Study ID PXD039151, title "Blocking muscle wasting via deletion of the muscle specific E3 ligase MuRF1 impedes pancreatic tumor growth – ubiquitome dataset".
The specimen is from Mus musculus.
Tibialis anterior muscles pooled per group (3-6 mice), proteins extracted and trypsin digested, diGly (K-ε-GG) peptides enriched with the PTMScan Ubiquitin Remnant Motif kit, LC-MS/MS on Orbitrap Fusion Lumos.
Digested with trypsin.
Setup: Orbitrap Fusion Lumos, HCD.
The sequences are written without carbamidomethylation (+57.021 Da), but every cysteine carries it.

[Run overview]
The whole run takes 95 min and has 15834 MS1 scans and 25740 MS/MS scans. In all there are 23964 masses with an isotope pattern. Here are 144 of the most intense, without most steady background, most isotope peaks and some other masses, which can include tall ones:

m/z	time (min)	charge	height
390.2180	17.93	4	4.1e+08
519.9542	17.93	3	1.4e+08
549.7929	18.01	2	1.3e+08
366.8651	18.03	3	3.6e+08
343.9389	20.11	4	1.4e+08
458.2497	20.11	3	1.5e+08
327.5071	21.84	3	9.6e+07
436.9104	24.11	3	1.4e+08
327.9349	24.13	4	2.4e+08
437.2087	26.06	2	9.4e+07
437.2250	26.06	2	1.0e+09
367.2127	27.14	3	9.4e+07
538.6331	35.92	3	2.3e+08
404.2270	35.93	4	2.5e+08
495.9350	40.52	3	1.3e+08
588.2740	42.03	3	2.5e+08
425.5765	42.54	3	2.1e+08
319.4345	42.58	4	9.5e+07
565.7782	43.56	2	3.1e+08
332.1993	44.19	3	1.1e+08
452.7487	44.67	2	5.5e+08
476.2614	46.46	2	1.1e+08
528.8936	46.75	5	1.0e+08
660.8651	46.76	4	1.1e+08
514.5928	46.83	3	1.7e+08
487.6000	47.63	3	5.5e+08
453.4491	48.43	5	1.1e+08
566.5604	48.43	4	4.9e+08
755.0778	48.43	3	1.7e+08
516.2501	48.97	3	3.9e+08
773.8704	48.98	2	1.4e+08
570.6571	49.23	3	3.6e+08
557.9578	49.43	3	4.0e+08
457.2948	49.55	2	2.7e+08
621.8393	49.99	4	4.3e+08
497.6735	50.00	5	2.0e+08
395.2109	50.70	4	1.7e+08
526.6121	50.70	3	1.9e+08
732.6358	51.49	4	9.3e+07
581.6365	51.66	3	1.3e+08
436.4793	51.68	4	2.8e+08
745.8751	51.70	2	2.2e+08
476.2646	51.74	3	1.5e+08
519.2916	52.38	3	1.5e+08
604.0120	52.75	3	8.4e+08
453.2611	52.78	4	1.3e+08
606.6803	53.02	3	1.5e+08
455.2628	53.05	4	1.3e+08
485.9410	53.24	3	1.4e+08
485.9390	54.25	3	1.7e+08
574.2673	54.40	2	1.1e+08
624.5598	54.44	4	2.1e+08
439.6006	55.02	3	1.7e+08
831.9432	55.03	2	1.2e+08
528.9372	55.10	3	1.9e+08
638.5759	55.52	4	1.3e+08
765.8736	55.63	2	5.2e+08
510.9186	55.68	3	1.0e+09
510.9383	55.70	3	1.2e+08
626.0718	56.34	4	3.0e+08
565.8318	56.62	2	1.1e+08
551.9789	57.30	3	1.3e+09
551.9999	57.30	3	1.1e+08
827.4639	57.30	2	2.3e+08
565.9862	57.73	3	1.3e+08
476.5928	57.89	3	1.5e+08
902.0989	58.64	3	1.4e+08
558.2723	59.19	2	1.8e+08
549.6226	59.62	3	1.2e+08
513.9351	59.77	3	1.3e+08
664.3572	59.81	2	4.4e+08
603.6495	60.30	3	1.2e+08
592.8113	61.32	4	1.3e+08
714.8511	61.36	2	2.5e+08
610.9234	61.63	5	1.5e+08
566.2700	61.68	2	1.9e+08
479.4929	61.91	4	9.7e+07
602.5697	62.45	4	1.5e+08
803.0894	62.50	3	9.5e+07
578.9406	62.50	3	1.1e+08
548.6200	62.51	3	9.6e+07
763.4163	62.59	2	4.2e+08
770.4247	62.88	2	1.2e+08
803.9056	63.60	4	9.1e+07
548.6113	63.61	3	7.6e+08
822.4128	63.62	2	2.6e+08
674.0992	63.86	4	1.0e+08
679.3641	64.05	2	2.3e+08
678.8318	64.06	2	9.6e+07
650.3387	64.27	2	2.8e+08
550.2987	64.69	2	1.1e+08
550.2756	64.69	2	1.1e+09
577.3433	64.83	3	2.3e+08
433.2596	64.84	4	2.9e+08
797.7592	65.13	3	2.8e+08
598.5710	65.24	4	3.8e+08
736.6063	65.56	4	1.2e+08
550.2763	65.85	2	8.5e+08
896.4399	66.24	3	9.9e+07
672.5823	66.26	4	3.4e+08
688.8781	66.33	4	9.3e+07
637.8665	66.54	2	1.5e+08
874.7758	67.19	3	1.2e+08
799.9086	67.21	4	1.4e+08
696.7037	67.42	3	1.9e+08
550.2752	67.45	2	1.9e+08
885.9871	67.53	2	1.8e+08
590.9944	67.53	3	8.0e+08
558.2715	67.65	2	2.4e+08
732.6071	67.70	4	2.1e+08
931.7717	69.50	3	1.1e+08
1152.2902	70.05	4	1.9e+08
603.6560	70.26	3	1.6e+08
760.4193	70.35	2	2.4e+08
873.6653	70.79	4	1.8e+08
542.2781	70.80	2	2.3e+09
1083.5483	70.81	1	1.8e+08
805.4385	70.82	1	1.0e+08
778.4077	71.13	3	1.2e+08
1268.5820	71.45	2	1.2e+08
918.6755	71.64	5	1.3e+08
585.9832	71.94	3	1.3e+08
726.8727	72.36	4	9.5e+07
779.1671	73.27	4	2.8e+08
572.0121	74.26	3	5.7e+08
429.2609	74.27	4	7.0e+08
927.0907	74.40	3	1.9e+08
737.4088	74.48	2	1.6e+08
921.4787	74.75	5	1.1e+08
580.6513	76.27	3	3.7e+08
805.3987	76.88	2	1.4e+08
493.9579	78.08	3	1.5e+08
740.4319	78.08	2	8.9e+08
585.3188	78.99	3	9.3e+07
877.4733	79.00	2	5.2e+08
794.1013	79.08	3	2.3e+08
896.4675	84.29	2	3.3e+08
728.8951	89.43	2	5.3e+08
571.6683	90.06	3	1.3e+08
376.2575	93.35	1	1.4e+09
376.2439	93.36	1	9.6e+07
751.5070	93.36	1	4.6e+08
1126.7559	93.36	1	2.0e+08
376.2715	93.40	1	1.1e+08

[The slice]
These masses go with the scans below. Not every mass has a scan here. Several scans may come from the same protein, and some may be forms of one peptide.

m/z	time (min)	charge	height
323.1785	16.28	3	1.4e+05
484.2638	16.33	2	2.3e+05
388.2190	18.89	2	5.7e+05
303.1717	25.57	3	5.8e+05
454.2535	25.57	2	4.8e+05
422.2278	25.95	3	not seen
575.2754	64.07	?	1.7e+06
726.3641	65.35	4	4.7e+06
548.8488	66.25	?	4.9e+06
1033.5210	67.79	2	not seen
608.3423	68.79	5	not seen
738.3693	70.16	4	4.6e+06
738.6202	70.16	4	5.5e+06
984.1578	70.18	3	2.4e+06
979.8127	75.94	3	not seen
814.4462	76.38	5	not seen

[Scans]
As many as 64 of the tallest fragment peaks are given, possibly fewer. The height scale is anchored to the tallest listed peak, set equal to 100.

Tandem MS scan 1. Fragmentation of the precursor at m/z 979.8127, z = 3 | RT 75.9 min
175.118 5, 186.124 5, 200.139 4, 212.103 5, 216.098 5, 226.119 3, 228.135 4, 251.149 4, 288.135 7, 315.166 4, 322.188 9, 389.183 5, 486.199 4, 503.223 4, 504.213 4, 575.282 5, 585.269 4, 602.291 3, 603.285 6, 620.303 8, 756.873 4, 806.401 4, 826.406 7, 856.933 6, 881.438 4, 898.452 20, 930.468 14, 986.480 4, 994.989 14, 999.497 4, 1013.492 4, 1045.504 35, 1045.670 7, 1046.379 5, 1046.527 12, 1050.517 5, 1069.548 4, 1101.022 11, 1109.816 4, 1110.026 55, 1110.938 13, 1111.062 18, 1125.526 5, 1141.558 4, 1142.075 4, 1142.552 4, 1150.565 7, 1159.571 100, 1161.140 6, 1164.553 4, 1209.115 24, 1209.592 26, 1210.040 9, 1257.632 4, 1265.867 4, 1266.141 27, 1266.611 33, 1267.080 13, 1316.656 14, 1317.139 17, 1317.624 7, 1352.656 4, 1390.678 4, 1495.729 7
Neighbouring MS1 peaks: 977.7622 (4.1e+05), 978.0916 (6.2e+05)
Fragment ions:
* 175.118 = y(1)
* 216.098 = internal-TN
* 226.119 = y(3)++
* 288.135 = b(3)-H2O
* 315.166 = internal-TNV
* 322.188 = y(2)
* 389.183 = b(4)-H2O
* 503.223 = b(5)-H2O
* 504.213 = b(5)-NH3
* 602.291 = b(6)-H2O
* 603.285 = b(6)-NH3
* 620.303 = b(6)
* 756.873 = y(12)++
* 806.401 = y(13)++
* 856.933 = y(14)++
* 881.438 = y(6)-NH3
* 898.452 = y(6)
* 930.468 = y(15)++
* 986.480 = y(16)-NH3++
* 994.989 = y(16)++
* 1013.492 = y(7)
* 1045.504 = y(17)++
* 1101.022 = y(18)-H2O++
* 1110.026 = y(18)++
* 1150.565 = y(19)-H2O++
* 1159.571 = y(19)++
* 1209.115 = y(20)++
* 1257.632 = y(21)-NH3++
* 1266.141 = y(21)++
* 1316.656 = y(22)++
* 1495.729 = y(12)-NH3
Likeliest peptide: ASFTNVVETEFTVTGLVEDQRYEFR
Confidence in the match: 99%
From: Titin (Ttn, A2ASS6)

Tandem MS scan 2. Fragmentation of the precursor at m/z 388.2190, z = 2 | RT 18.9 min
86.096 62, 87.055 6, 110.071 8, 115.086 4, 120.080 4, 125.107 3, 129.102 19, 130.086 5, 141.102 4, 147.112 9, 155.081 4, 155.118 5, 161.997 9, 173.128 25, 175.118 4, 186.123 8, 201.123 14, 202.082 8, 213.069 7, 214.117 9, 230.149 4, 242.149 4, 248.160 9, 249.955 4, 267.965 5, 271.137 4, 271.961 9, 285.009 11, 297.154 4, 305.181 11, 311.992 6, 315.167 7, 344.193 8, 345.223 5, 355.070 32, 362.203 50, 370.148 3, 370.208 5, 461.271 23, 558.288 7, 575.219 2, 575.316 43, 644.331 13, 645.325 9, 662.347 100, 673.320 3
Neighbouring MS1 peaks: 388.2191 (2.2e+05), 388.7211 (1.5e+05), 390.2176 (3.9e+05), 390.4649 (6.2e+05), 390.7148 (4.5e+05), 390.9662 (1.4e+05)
Fragment ions:
* 86.096 = immonium L/I
* 87.055 = immonium N
* 129.102 = y(1)-H2O
* 130.086 = y(1)-NH3
* 147.112 = y(1)
* 173.128 = a(2)
* 186.123 = internal-NV-CO
* 201.123 = b(2)
* 202.082 = internal-SN
* 214.117 = internal-NV
* 230.149 = y(2)-H2O
* 248.160 = y(2)
* 297.154 = b(3)-H2O
* 305.181 = y(3)
* 315.167 = b(3)
* 344.193 = y(4)-H2O
* 362.203 = y(4)
* 461.271 = y(5)
* 558.288 = y(6)-NH3
* 575.316 = y(6)
* 644.331 = y(7)-H2O
* 645.325 = y(7)-NH3
* 662.347 = y(7)
Likeliest peptide: LSNVGGTK
Confidence in the match: 99%
From: Titin (Ttn, A2ASS6)

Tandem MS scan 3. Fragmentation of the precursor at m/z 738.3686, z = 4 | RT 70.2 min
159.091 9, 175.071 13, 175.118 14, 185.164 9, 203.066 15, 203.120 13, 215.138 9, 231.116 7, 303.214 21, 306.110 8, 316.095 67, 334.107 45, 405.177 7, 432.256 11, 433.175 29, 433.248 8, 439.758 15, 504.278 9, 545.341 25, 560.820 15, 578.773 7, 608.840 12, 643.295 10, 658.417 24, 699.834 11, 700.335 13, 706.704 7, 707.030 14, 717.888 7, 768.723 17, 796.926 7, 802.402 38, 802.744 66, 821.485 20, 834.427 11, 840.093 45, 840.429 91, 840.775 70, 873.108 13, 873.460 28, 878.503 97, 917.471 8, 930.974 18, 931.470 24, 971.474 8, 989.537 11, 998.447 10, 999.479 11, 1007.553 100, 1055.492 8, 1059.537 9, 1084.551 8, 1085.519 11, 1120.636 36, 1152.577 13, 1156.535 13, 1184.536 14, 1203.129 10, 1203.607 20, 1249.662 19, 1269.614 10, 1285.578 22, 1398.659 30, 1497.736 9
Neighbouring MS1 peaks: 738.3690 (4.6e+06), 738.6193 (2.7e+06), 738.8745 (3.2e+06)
Fragment ions:
* 159.091 = immonium W
* 175.071 = a(2)
* 175.118 = y(1)
* 203.066 = b(2)
* 203.120 = internal-MV-CO
* 215.138 = internal-LT
* 231.116 = internal-MV
* 303.214 = y(2)
* 306.110 = a(3)
* 316.095 = b(3)-H2O
* 334.107 = b(3)
* 405.177 = a(4)
* 432.256 = y(3)
* 433.175 = b(4)
* 439.758 = y(7)++
* 504.278 = y(8)++
* 545.341 = y(4)
* 560.820 = y(9)++
* 658.417 = y(5)
* 706.704 = y(19)+++
* 717.888 = y(13)++
* 768.723 = y(20)+++
* 802.402 = y(21)+++
* 802.744 = y(21)+++ isotope
* 821.485 = y(6)
* 840.093 = y(22)+++
* 840.429 = y(22)+++ isotope
* 878.503 = y(7)
* 930.974 = y(17)++
* 931.470 = y(17)++ isotope
* 989.537 = y(8)-H2O
* 1007.553 = y(8)
* 1059.537 = y(19)++
* 1120.636 = y(9)
* 1152.577 = y(20)++
* 1203.129 = y(21)++
* 1249.662 = y(10)
* 1269.614 = b(11)-NH3
Likeliest peptide: DSMVLTWTRPVDDGGAEIEGYILEKR
Confidence in the match: 99%
From: Titin (Ttn, A2ASS6)

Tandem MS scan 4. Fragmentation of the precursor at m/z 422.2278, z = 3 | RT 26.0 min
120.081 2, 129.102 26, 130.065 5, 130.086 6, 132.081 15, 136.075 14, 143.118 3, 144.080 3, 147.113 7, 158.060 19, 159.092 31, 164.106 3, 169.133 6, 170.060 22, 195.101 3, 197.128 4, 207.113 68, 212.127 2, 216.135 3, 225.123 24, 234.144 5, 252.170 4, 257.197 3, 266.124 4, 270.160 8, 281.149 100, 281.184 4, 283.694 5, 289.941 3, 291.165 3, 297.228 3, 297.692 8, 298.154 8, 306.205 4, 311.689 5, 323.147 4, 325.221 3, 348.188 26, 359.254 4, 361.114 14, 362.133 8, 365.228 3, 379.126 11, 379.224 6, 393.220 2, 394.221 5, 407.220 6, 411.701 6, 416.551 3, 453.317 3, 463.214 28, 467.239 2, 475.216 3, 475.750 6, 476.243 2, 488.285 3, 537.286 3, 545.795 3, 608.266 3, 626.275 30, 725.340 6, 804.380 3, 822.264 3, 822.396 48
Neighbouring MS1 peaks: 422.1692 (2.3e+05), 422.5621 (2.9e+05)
Fragment ions:
* 129.102 = y(1)-H2O
* 130.086 = y(1)-NH3
* 136.075 = immonium Y
* 147.113 = y(1)
* 159.092 = immonium W
* 216.135 = y(2)-H2O
* 234.144 = y(2)
* 291.165 = y(3)
* 298.154 = b(2)-NH3
* 311.689 = b(5)-NH3++
* 325.221 = internal-KPV
* 348.188 = y(4)
* 393.220 = b(6)-NH3++
* 411.701 = y(8)++
* 416.551 = parent-NH3+++
* 453.317 = internal-KKPV
* 463.214 = y(5)
* 467.239 = y(9)-NH3++
* 475.216 = internal-PVYD
* 475.750 = y(9)++
* 488.285 = internal-KPVY
* 608.266 = y(6)-H2O
* 626.275 = y(6)
* 725.340 = y(7)
* 804.380 = y(8)-H2O
* 822.396 = y(8)
Likeliest peptide: WKKPVYDGGSK
Confidence in the match: 99%
From: Titin (Ttn, A2ASS6)

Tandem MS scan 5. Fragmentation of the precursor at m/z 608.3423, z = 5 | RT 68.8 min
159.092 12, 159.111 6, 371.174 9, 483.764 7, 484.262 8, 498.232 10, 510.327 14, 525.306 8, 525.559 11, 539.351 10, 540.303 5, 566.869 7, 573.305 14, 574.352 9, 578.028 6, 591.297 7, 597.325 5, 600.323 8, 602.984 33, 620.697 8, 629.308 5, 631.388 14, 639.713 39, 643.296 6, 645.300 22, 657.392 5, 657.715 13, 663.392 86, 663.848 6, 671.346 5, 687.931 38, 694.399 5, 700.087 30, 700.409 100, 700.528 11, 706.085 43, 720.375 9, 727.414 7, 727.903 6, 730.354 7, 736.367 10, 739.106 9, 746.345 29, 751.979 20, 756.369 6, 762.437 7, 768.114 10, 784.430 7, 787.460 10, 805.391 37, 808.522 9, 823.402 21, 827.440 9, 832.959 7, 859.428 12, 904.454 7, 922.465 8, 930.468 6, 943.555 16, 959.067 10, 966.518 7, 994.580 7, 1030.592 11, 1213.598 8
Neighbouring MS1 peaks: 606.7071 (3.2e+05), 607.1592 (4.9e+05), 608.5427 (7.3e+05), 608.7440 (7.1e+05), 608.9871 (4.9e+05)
Fragment ions:
* 510.327 = y(9)++
* 539.351 = y(14)+++
* 566.869 = y(10)++
* 573.305 = b(5)
* 620.697 = y(16)+++
* 631.388 = y(11)++
* 639.713 = y(17)+++
* 663.392 = y(18)+++
* 687.931 = y(12)++
* 706.085 = y(19)+++
* 736.367 = b(6)
* 739.106 = y(20)+++
* 751.979 = y(13)++
* 768.114 = y(21)+++
* 805.391 = b(7)-H2O
* 808.522 = y(14)++
* 823.402 = b(7)
* 904.454 = b(8)-H2O
* 922.465 = b(8)
* 959.067 = y(17)++
* 994.580 = y(18)++
Likeliest peptide: LPFNTYSVQAGEDLKIEIPVIGRPRPK
Confidence in the match: 99%
From: Titin (Ttn, A2ASS6)

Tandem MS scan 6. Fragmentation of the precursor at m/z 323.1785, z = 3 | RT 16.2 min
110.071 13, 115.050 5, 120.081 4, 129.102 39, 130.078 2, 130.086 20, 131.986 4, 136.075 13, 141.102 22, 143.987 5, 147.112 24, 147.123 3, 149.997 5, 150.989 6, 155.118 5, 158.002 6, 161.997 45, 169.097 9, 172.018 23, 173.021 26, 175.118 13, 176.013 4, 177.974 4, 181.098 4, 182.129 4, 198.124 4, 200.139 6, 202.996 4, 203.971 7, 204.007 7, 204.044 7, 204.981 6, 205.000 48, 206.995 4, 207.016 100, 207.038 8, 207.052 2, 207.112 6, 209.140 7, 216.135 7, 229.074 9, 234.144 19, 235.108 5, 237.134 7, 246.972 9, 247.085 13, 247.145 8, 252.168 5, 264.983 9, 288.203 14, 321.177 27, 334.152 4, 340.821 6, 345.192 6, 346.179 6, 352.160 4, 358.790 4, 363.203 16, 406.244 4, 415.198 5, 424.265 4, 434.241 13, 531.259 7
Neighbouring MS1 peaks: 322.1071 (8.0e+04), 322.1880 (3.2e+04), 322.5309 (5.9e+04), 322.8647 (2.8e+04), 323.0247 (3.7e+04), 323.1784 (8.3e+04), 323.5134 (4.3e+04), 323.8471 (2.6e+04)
Fragment ions:
* 129.102 = y(1)-H2O
* 130.086 = y(1)-NH3
* 136.075 = immonium Y
* 147.112 = y(1)
* 182.129 = b(2)-H2O
* 200.139 = b(2)
* 216.135 = y(2)-H2O
* 234.144 = y(2)
* 321.177 = y(3)
* 345.192 = b(3)-H2O
* 346.179 = b(3)-NH3
* 363.203 = b(3)
* 406.244 = a(4)
* 434.241 = b(4)
* 531.259 = b(5)-NH3
Likeliest peptide: KAYANVSSK
Confidence in the match: 99%
From: Titin (Ttn, A2ASS6)

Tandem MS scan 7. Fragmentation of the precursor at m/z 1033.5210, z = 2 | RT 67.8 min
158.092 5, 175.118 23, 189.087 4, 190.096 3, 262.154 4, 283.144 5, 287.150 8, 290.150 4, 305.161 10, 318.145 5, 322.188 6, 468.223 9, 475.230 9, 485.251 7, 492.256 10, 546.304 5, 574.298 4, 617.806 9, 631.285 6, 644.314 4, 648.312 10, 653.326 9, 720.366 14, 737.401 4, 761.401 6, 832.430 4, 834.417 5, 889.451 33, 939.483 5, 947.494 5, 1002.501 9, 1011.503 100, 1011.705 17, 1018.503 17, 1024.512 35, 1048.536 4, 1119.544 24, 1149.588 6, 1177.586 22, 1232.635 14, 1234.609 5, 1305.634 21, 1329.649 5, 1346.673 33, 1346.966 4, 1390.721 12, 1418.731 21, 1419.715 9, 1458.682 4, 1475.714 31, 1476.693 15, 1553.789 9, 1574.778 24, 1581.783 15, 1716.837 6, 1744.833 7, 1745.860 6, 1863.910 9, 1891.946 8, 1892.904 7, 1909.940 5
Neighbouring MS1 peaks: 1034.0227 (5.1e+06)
Fragment ions:
* 158.092 = y(1)-NH3
* 175.118 = y(1)
* 189.087 = b(2)
* 305.161 = y(2)-NH3
* 318.145 = b(3)-H2O
* 322.188 = y(2)
* 468.223 = y(3)-NH3
* 475.230 = b(4)-NH3
* 485.251 = y(3)
* 492.256 = b(4)
* 574.298 = b(5)-NH3
* 617.806 = b(11)++
* 631.285 = y(4)-NH3
* 644.314 = b(12)-H2O++
* 648.312 = y(4)
* 653.326 = b(12)++
* 720.366 = b(6)
* 761.401 = y(5)
* 832.430 = y(6)
* 834.417 = b(7)
* 889.451 = y(7)
* 939.483 = y(15)++
* 947.494 = b(8)
* 1018.503 = y(8)
* 1024.512 = parent-H2O++
* 1048.536 = b(9)
* 1119.544 = y(9)
* 1149.588 = a(10)
* 1177.586 = b(10)
* 1232.635 = y(10)
* 1234.609 = b(11)
* 1305.634 = b(12)
* 1329.649 = y(11)-NH3
* 1346.673 = y(11)
* 1418.731 = b(13)
* 1458.682 = y(12)-NH3
* 1475.714 = y(12)
* 1553.789 = a(14)
* 1574.778 = y(13)
* 1581.783 = b(14)
* 1744.833 = b(15)
* 1891.946 = b(16)
Likeliest peptide: TSFRVENLTEGAIYYFR
Confidence in the match: 99%
From: Titin (Ttn, A2ASS6)

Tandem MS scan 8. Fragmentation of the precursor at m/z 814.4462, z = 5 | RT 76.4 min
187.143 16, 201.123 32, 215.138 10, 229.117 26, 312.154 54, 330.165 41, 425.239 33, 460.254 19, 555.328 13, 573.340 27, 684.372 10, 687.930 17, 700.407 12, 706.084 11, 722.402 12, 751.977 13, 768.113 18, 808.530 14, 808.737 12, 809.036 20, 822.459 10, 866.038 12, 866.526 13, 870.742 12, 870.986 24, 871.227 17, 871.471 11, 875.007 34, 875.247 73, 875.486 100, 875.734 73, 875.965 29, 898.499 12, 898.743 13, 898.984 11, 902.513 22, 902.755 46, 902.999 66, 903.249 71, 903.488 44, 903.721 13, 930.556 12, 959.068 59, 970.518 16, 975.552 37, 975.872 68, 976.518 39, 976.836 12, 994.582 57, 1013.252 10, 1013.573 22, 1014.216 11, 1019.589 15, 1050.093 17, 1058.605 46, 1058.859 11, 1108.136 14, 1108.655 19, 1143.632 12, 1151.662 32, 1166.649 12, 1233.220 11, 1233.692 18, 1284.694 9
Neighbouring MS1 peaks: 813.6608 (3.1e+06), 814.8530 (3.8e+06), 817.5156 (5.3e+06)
Fragment ions:
* 201.123 = a(2)
* 229.117 = b(2)
* 312.154 = b(3)-H2O
* 330.165 = b(3)
* 425.239 = b(4)-H2O
* 460.254 = internal-PSFK
* 573.340 = internal-PSFKL
* 687.930 = y(12)++
* 706.084 = y(19)+++
* 751.977 = y(13)++
* 768.113 = y(21)+++
* 808.530 = y(14)++
* 809.036 = y(14)++ isotope
* 822.459 = y(22)+++
* 866.038 = y(15)++
* 930.556 = y(16)++
* 959.068 = y(17)++
* 975.872 = y(26)+++
* 994.582 = y(18)++
* 1013.573 = y(27)+++
* 1050.093 = y(19)-NH3++
* 1058.605 = y(19)++
* 1108.136 = y(20)++
* 1143.632 = b(10)
* 1151.662 = y(21)++
* 1166.649 = y(31)+++
* 1233.220 = y(22)++
Likeliest peptide: DLTIQPSFKLPFN[Deamidated]TYSVQAGEDLKIEIPVIGRPRPK
Confidence in the match: 50%
Competing matches: DLTIQ[Deamidated]PSFKLPFNTYSVQAGEDLKIEIPVIGRPRPK 15%; DLTIQPSFKLPFNTYSVQAGEDLKIEIPVIGRPRPK at M+1 10%; anything else 25%
From: Titin (Ttn, A2ASS6), if the peptide is right

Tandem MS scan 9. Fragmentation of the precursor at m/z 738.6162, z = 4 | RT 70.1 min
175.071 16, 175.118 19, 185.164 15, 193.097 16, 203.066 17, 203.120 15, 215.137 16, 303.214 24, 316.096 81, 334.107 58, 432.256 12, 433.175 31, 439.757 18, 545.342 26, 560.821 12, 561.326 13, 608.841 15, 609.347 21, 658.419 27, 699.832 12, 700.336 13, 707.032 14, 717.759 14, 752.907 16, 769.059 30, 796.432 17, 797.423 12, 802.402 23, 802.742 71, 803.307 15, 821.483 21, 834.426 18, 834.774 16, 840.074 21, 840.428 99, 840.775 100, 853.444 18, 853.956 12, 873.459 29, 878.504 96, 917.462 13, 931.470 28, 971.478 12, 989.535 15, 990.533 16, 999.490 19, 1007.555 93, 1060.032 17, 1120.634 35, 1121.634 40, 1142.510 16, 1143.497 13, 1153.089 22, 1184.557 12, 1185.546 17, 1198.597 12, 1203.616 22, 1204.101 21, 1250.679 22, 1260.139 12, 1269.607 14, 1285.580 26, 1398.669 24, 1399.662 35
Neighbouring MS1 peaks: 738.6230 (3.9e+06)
Fragment ions:
* 175.071 = a(2)
* 175.118 = y(1)
* 203.066 = b(2)
* 215.137 = internal-LT
* 303.214 = y(2)
* 316.096 = b(3)-H2O
* 334.107 = b(3)
* 432.256 = y(3)
* 433.175 = b(4)
* 439.757 = y(7)++
* 545.342 = y(4)
* 560.821 = y(9)++
* 561.326 = y(9)++ isotope
* 658.419 = y(5)
* 707.032 = y(19)+++
* 769.059 = y(20)+++
* 802.742 = y(21)+++
* 821.483 = y(6)
* 840.428 = y(22)+++
* 873.459 = y(23)+++
* 878.504 = y(7)
* 989.535 = y(8)-H2O
* 990.533 = y(8)-NH3
* 1007.555 = y(8)
* 1060.032 = y(19)++
* 1120.634 = y(9)
* 1121.634 = y(9) isotope
* 1153.089 = y(20)++
* 1203.616 = y(21)++
* 1260.139 = y(22)++
* 1269.607 = b(11)-H2O
Likeliest peptide: DSMVLTWTR[Deamidated]PVDDGGAEIEGYILEKR
Confidence in the match: 30%
Competing matches: anything else 70%
From: Titin (Ttn, A2ASS6), if the peptide is right

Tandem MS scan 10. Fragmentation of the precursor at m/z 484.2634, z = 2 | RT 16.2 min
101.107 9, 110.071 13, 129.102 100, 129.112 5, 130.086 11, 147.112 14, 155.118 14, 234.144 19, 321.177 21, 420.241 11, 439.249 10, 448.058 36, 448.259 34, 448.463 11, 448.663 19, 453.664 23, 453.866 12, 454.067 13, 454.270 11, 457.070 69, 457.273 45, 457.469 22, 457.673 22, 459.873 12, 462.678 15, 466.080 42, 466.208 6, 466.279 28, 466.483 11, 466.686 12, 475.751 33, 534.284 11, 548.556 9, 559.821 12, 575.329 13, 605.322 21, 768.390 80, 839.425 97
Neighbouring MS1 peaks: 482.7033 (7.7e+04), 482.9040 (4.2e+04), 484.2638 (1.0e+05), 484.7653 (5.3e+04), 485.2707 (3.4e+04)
The same neutral mass as scan 6, at another charge and at about the same time. Shared peaks include that scan's y(1), y(2) and y(3).
Fragment ions:
* 101.107 = a(1)
* 129.102 = y(1)-H2O
* 130.086 = y(1)-NH3
* 147.112 = y(1)
* 234.144 = y(2)
* 321.177 = y(3)
* 420.241 = y(4)
* 475.751 = parent-NH3++
* 534.284 = y(5)
* 605.322 = y(6)
* 768.390 = y(7)
* 839.425 = y(8)
Likeliest peptide: KAYANVSSK
Confidence in the match: 99%
From: Titin (Ttn, A2ASS6)

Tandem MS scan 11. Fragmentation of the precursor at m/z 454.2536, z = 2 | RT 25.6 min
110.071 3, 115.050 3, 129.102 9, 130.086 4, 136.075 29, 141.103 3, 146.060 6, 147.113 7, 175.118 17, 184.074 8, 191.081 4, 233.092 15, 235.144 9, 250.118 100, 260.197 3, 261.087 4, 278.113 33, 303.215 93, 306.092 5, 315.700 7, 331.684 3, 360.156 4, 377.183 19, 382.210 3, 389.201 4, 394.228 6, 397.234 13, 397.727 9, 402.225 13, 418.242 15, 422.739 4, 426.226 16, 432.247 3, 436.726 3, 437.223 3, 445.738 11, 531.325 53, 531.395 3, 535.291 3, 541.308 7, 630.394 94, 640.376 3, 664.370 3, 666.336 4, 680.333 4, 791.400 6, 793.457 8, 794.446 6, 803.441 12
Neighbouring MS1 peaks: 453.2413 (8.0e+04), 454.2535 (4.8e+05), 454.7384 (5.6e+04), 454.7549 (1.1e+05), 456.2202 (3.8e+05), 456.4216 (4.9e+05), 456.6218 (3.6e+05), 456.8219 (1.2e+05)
Fragment ions:
* 136.075 = immonium Y
* 175.118 = y(1)
* 250.118 = a(2)
* 261.087 = b(2)-NH3
* 278.113 = b(2)
* 303.215 = y(2)
* 315.700 = y(5)++
* 360.156 = b(3)-NH3
* 377.183 = b(3)
* 397.234 = y(6)++
* 418.242 = y(3)
* 445.738 = parent-NH3++
* 531.325 = y(4)
* 630.394 = y(5)
* 793.457 = y(6)
Likeliest peptide: NYVIDKR
Confidence in the match: 99%
From: Titin (Ttn, A2ASS6)

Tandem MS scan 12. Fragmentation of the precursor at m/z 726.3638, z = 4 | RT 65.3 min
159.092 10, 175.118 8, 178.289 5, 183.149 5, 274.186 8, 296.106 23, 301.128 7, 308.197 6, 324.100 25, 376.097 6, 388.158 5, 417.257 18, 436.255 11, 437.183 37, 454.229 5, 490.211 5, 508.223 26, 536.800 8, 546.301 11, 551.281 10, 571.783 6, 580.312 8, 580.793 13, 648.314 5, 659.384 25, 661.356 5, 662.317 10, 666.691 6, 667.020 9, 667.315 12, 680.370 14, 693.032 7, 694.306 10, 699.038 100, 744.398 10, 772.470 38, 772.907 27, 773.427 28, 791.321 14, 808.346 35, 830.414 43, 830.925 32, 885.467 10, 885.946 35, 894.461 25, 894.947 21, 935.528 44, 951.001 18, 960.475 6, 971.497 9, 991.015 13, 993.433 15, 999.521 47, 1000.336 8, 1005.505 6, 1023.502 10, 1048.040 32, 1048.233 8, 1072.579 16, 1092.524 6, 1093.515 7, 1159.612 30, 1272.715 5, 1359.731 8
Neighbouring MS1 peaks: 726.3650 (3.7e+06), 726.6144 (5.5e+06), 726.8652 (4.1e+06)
Fragment ions:
* 159.092 = immonium W
* 175.118 = y(1)
* 296.106 = a(2)
* 301.128 = internal-WN
* 308.197 = internal-PPL
* 324.100 = b(2)
* 388.158 = internal-SHY
* 417.257 = y(2)
* 436.255 = internal-PPLQ
* 437.183 = b(3)
* 454.229 = internal-PLQD
* 490.211 = b(4)-H2O
* 508.223 = b(4)
* 536.800 = y(7)++
* 546.301 = y(3)
* 551.281 = internal-PPLQD
* 580.312 = y(8)++
* 659.384 = y(4)
* 666.691 = y(17)+++
* 667.020 = y(17)+++ isotope
* 680.370 = y(10)++
* 694.306 = b(5)
* 699.038 = y(18)+++
* 744.398 = y(12)++
* 772.470 = y(5)
* 772.907 = y(13)++
* 791.321 = b(6)-NH3
* 808.346 = b(6)
* 830.414 = y(14)++
* 885.467 = y(15)-H2O++
* 885.946 = y(15)-NH3++
* 894.461 = y(15)++
* 935.528 = y(6)
* 951.001 = y(16)++
* 991.015 = y(17)-NH3++
* 999.521 = y(17)++
* 1048.040 = y(18)++
* 1072.579 = y(7)
* 1159.612 = y(8)
* 1272.715 = y(9)
* 1359.731 = y(10)
Likeliest peptide: CYLAWNPPLQDGGASISHYIIEK[GG]R
Confidence in the match: 99%
From: Titin (Ttn, A2ASS6)

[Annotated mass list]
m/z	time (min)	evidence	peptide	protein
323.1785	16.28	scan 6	KAYANVSSK	Ttn
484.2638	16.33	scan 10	KAYANVSSK	Ttn
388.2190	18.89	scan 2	LSNVGGTK	Ttn
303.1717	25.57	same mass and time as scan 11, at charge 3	NYVIDKR	Ttn
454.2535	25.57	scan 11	NYVIDKR	Ttn
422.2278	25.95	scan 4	WKKPVYDGGSK	Ttn
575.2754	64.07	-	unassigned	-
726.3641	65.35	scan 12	CYLAWNPPLQDGGASISHYIIEK[GG]R	Ttn
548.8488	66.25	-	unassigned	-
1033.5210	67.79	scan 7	TSFRVENLTEGAIYYFR	Ttn
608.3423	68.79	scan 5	LPFNTYSVQAGEDLKIEIPVIGRPRPK	Ttn
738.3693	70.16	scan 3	DSMVLTWTRPVDDGGAEIEGYILEKR	Ttn
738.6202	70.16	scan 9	DSMVLTWTR[Deamidated]PVDDGGAEIEGYILEKR (only a guess)	Ttn, if the peptide is right
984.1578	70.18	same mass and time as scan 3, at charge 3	DSMVLTWTRPVDDGGAEIEGYILEKR	Ttn
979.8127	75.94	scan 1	ASFTNVVETEFTVTGLVEDQRYEFR	Ttn
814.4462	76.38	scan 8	DLTIQPSFKLPFN[Deamidated]TYSVQAGEDLKIEIPVIGRPRPK (only a guess)	Ttn, if the peptide is right

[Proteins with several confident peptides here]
- Scans 1, 2, 3, 4, 5, 6, 7, 10, 11 and 12: 9 peptides of Titin (Ttn, A2ASS6). These scans cover residues 25938-25944, 25949-25957, 25961-25977, 26105-26131, 26412-26422, 26441-26465, 26572-26579, 26608-26631 and 26705-26730 of its 35213 residues. Scans 8 and 9 may belong here too.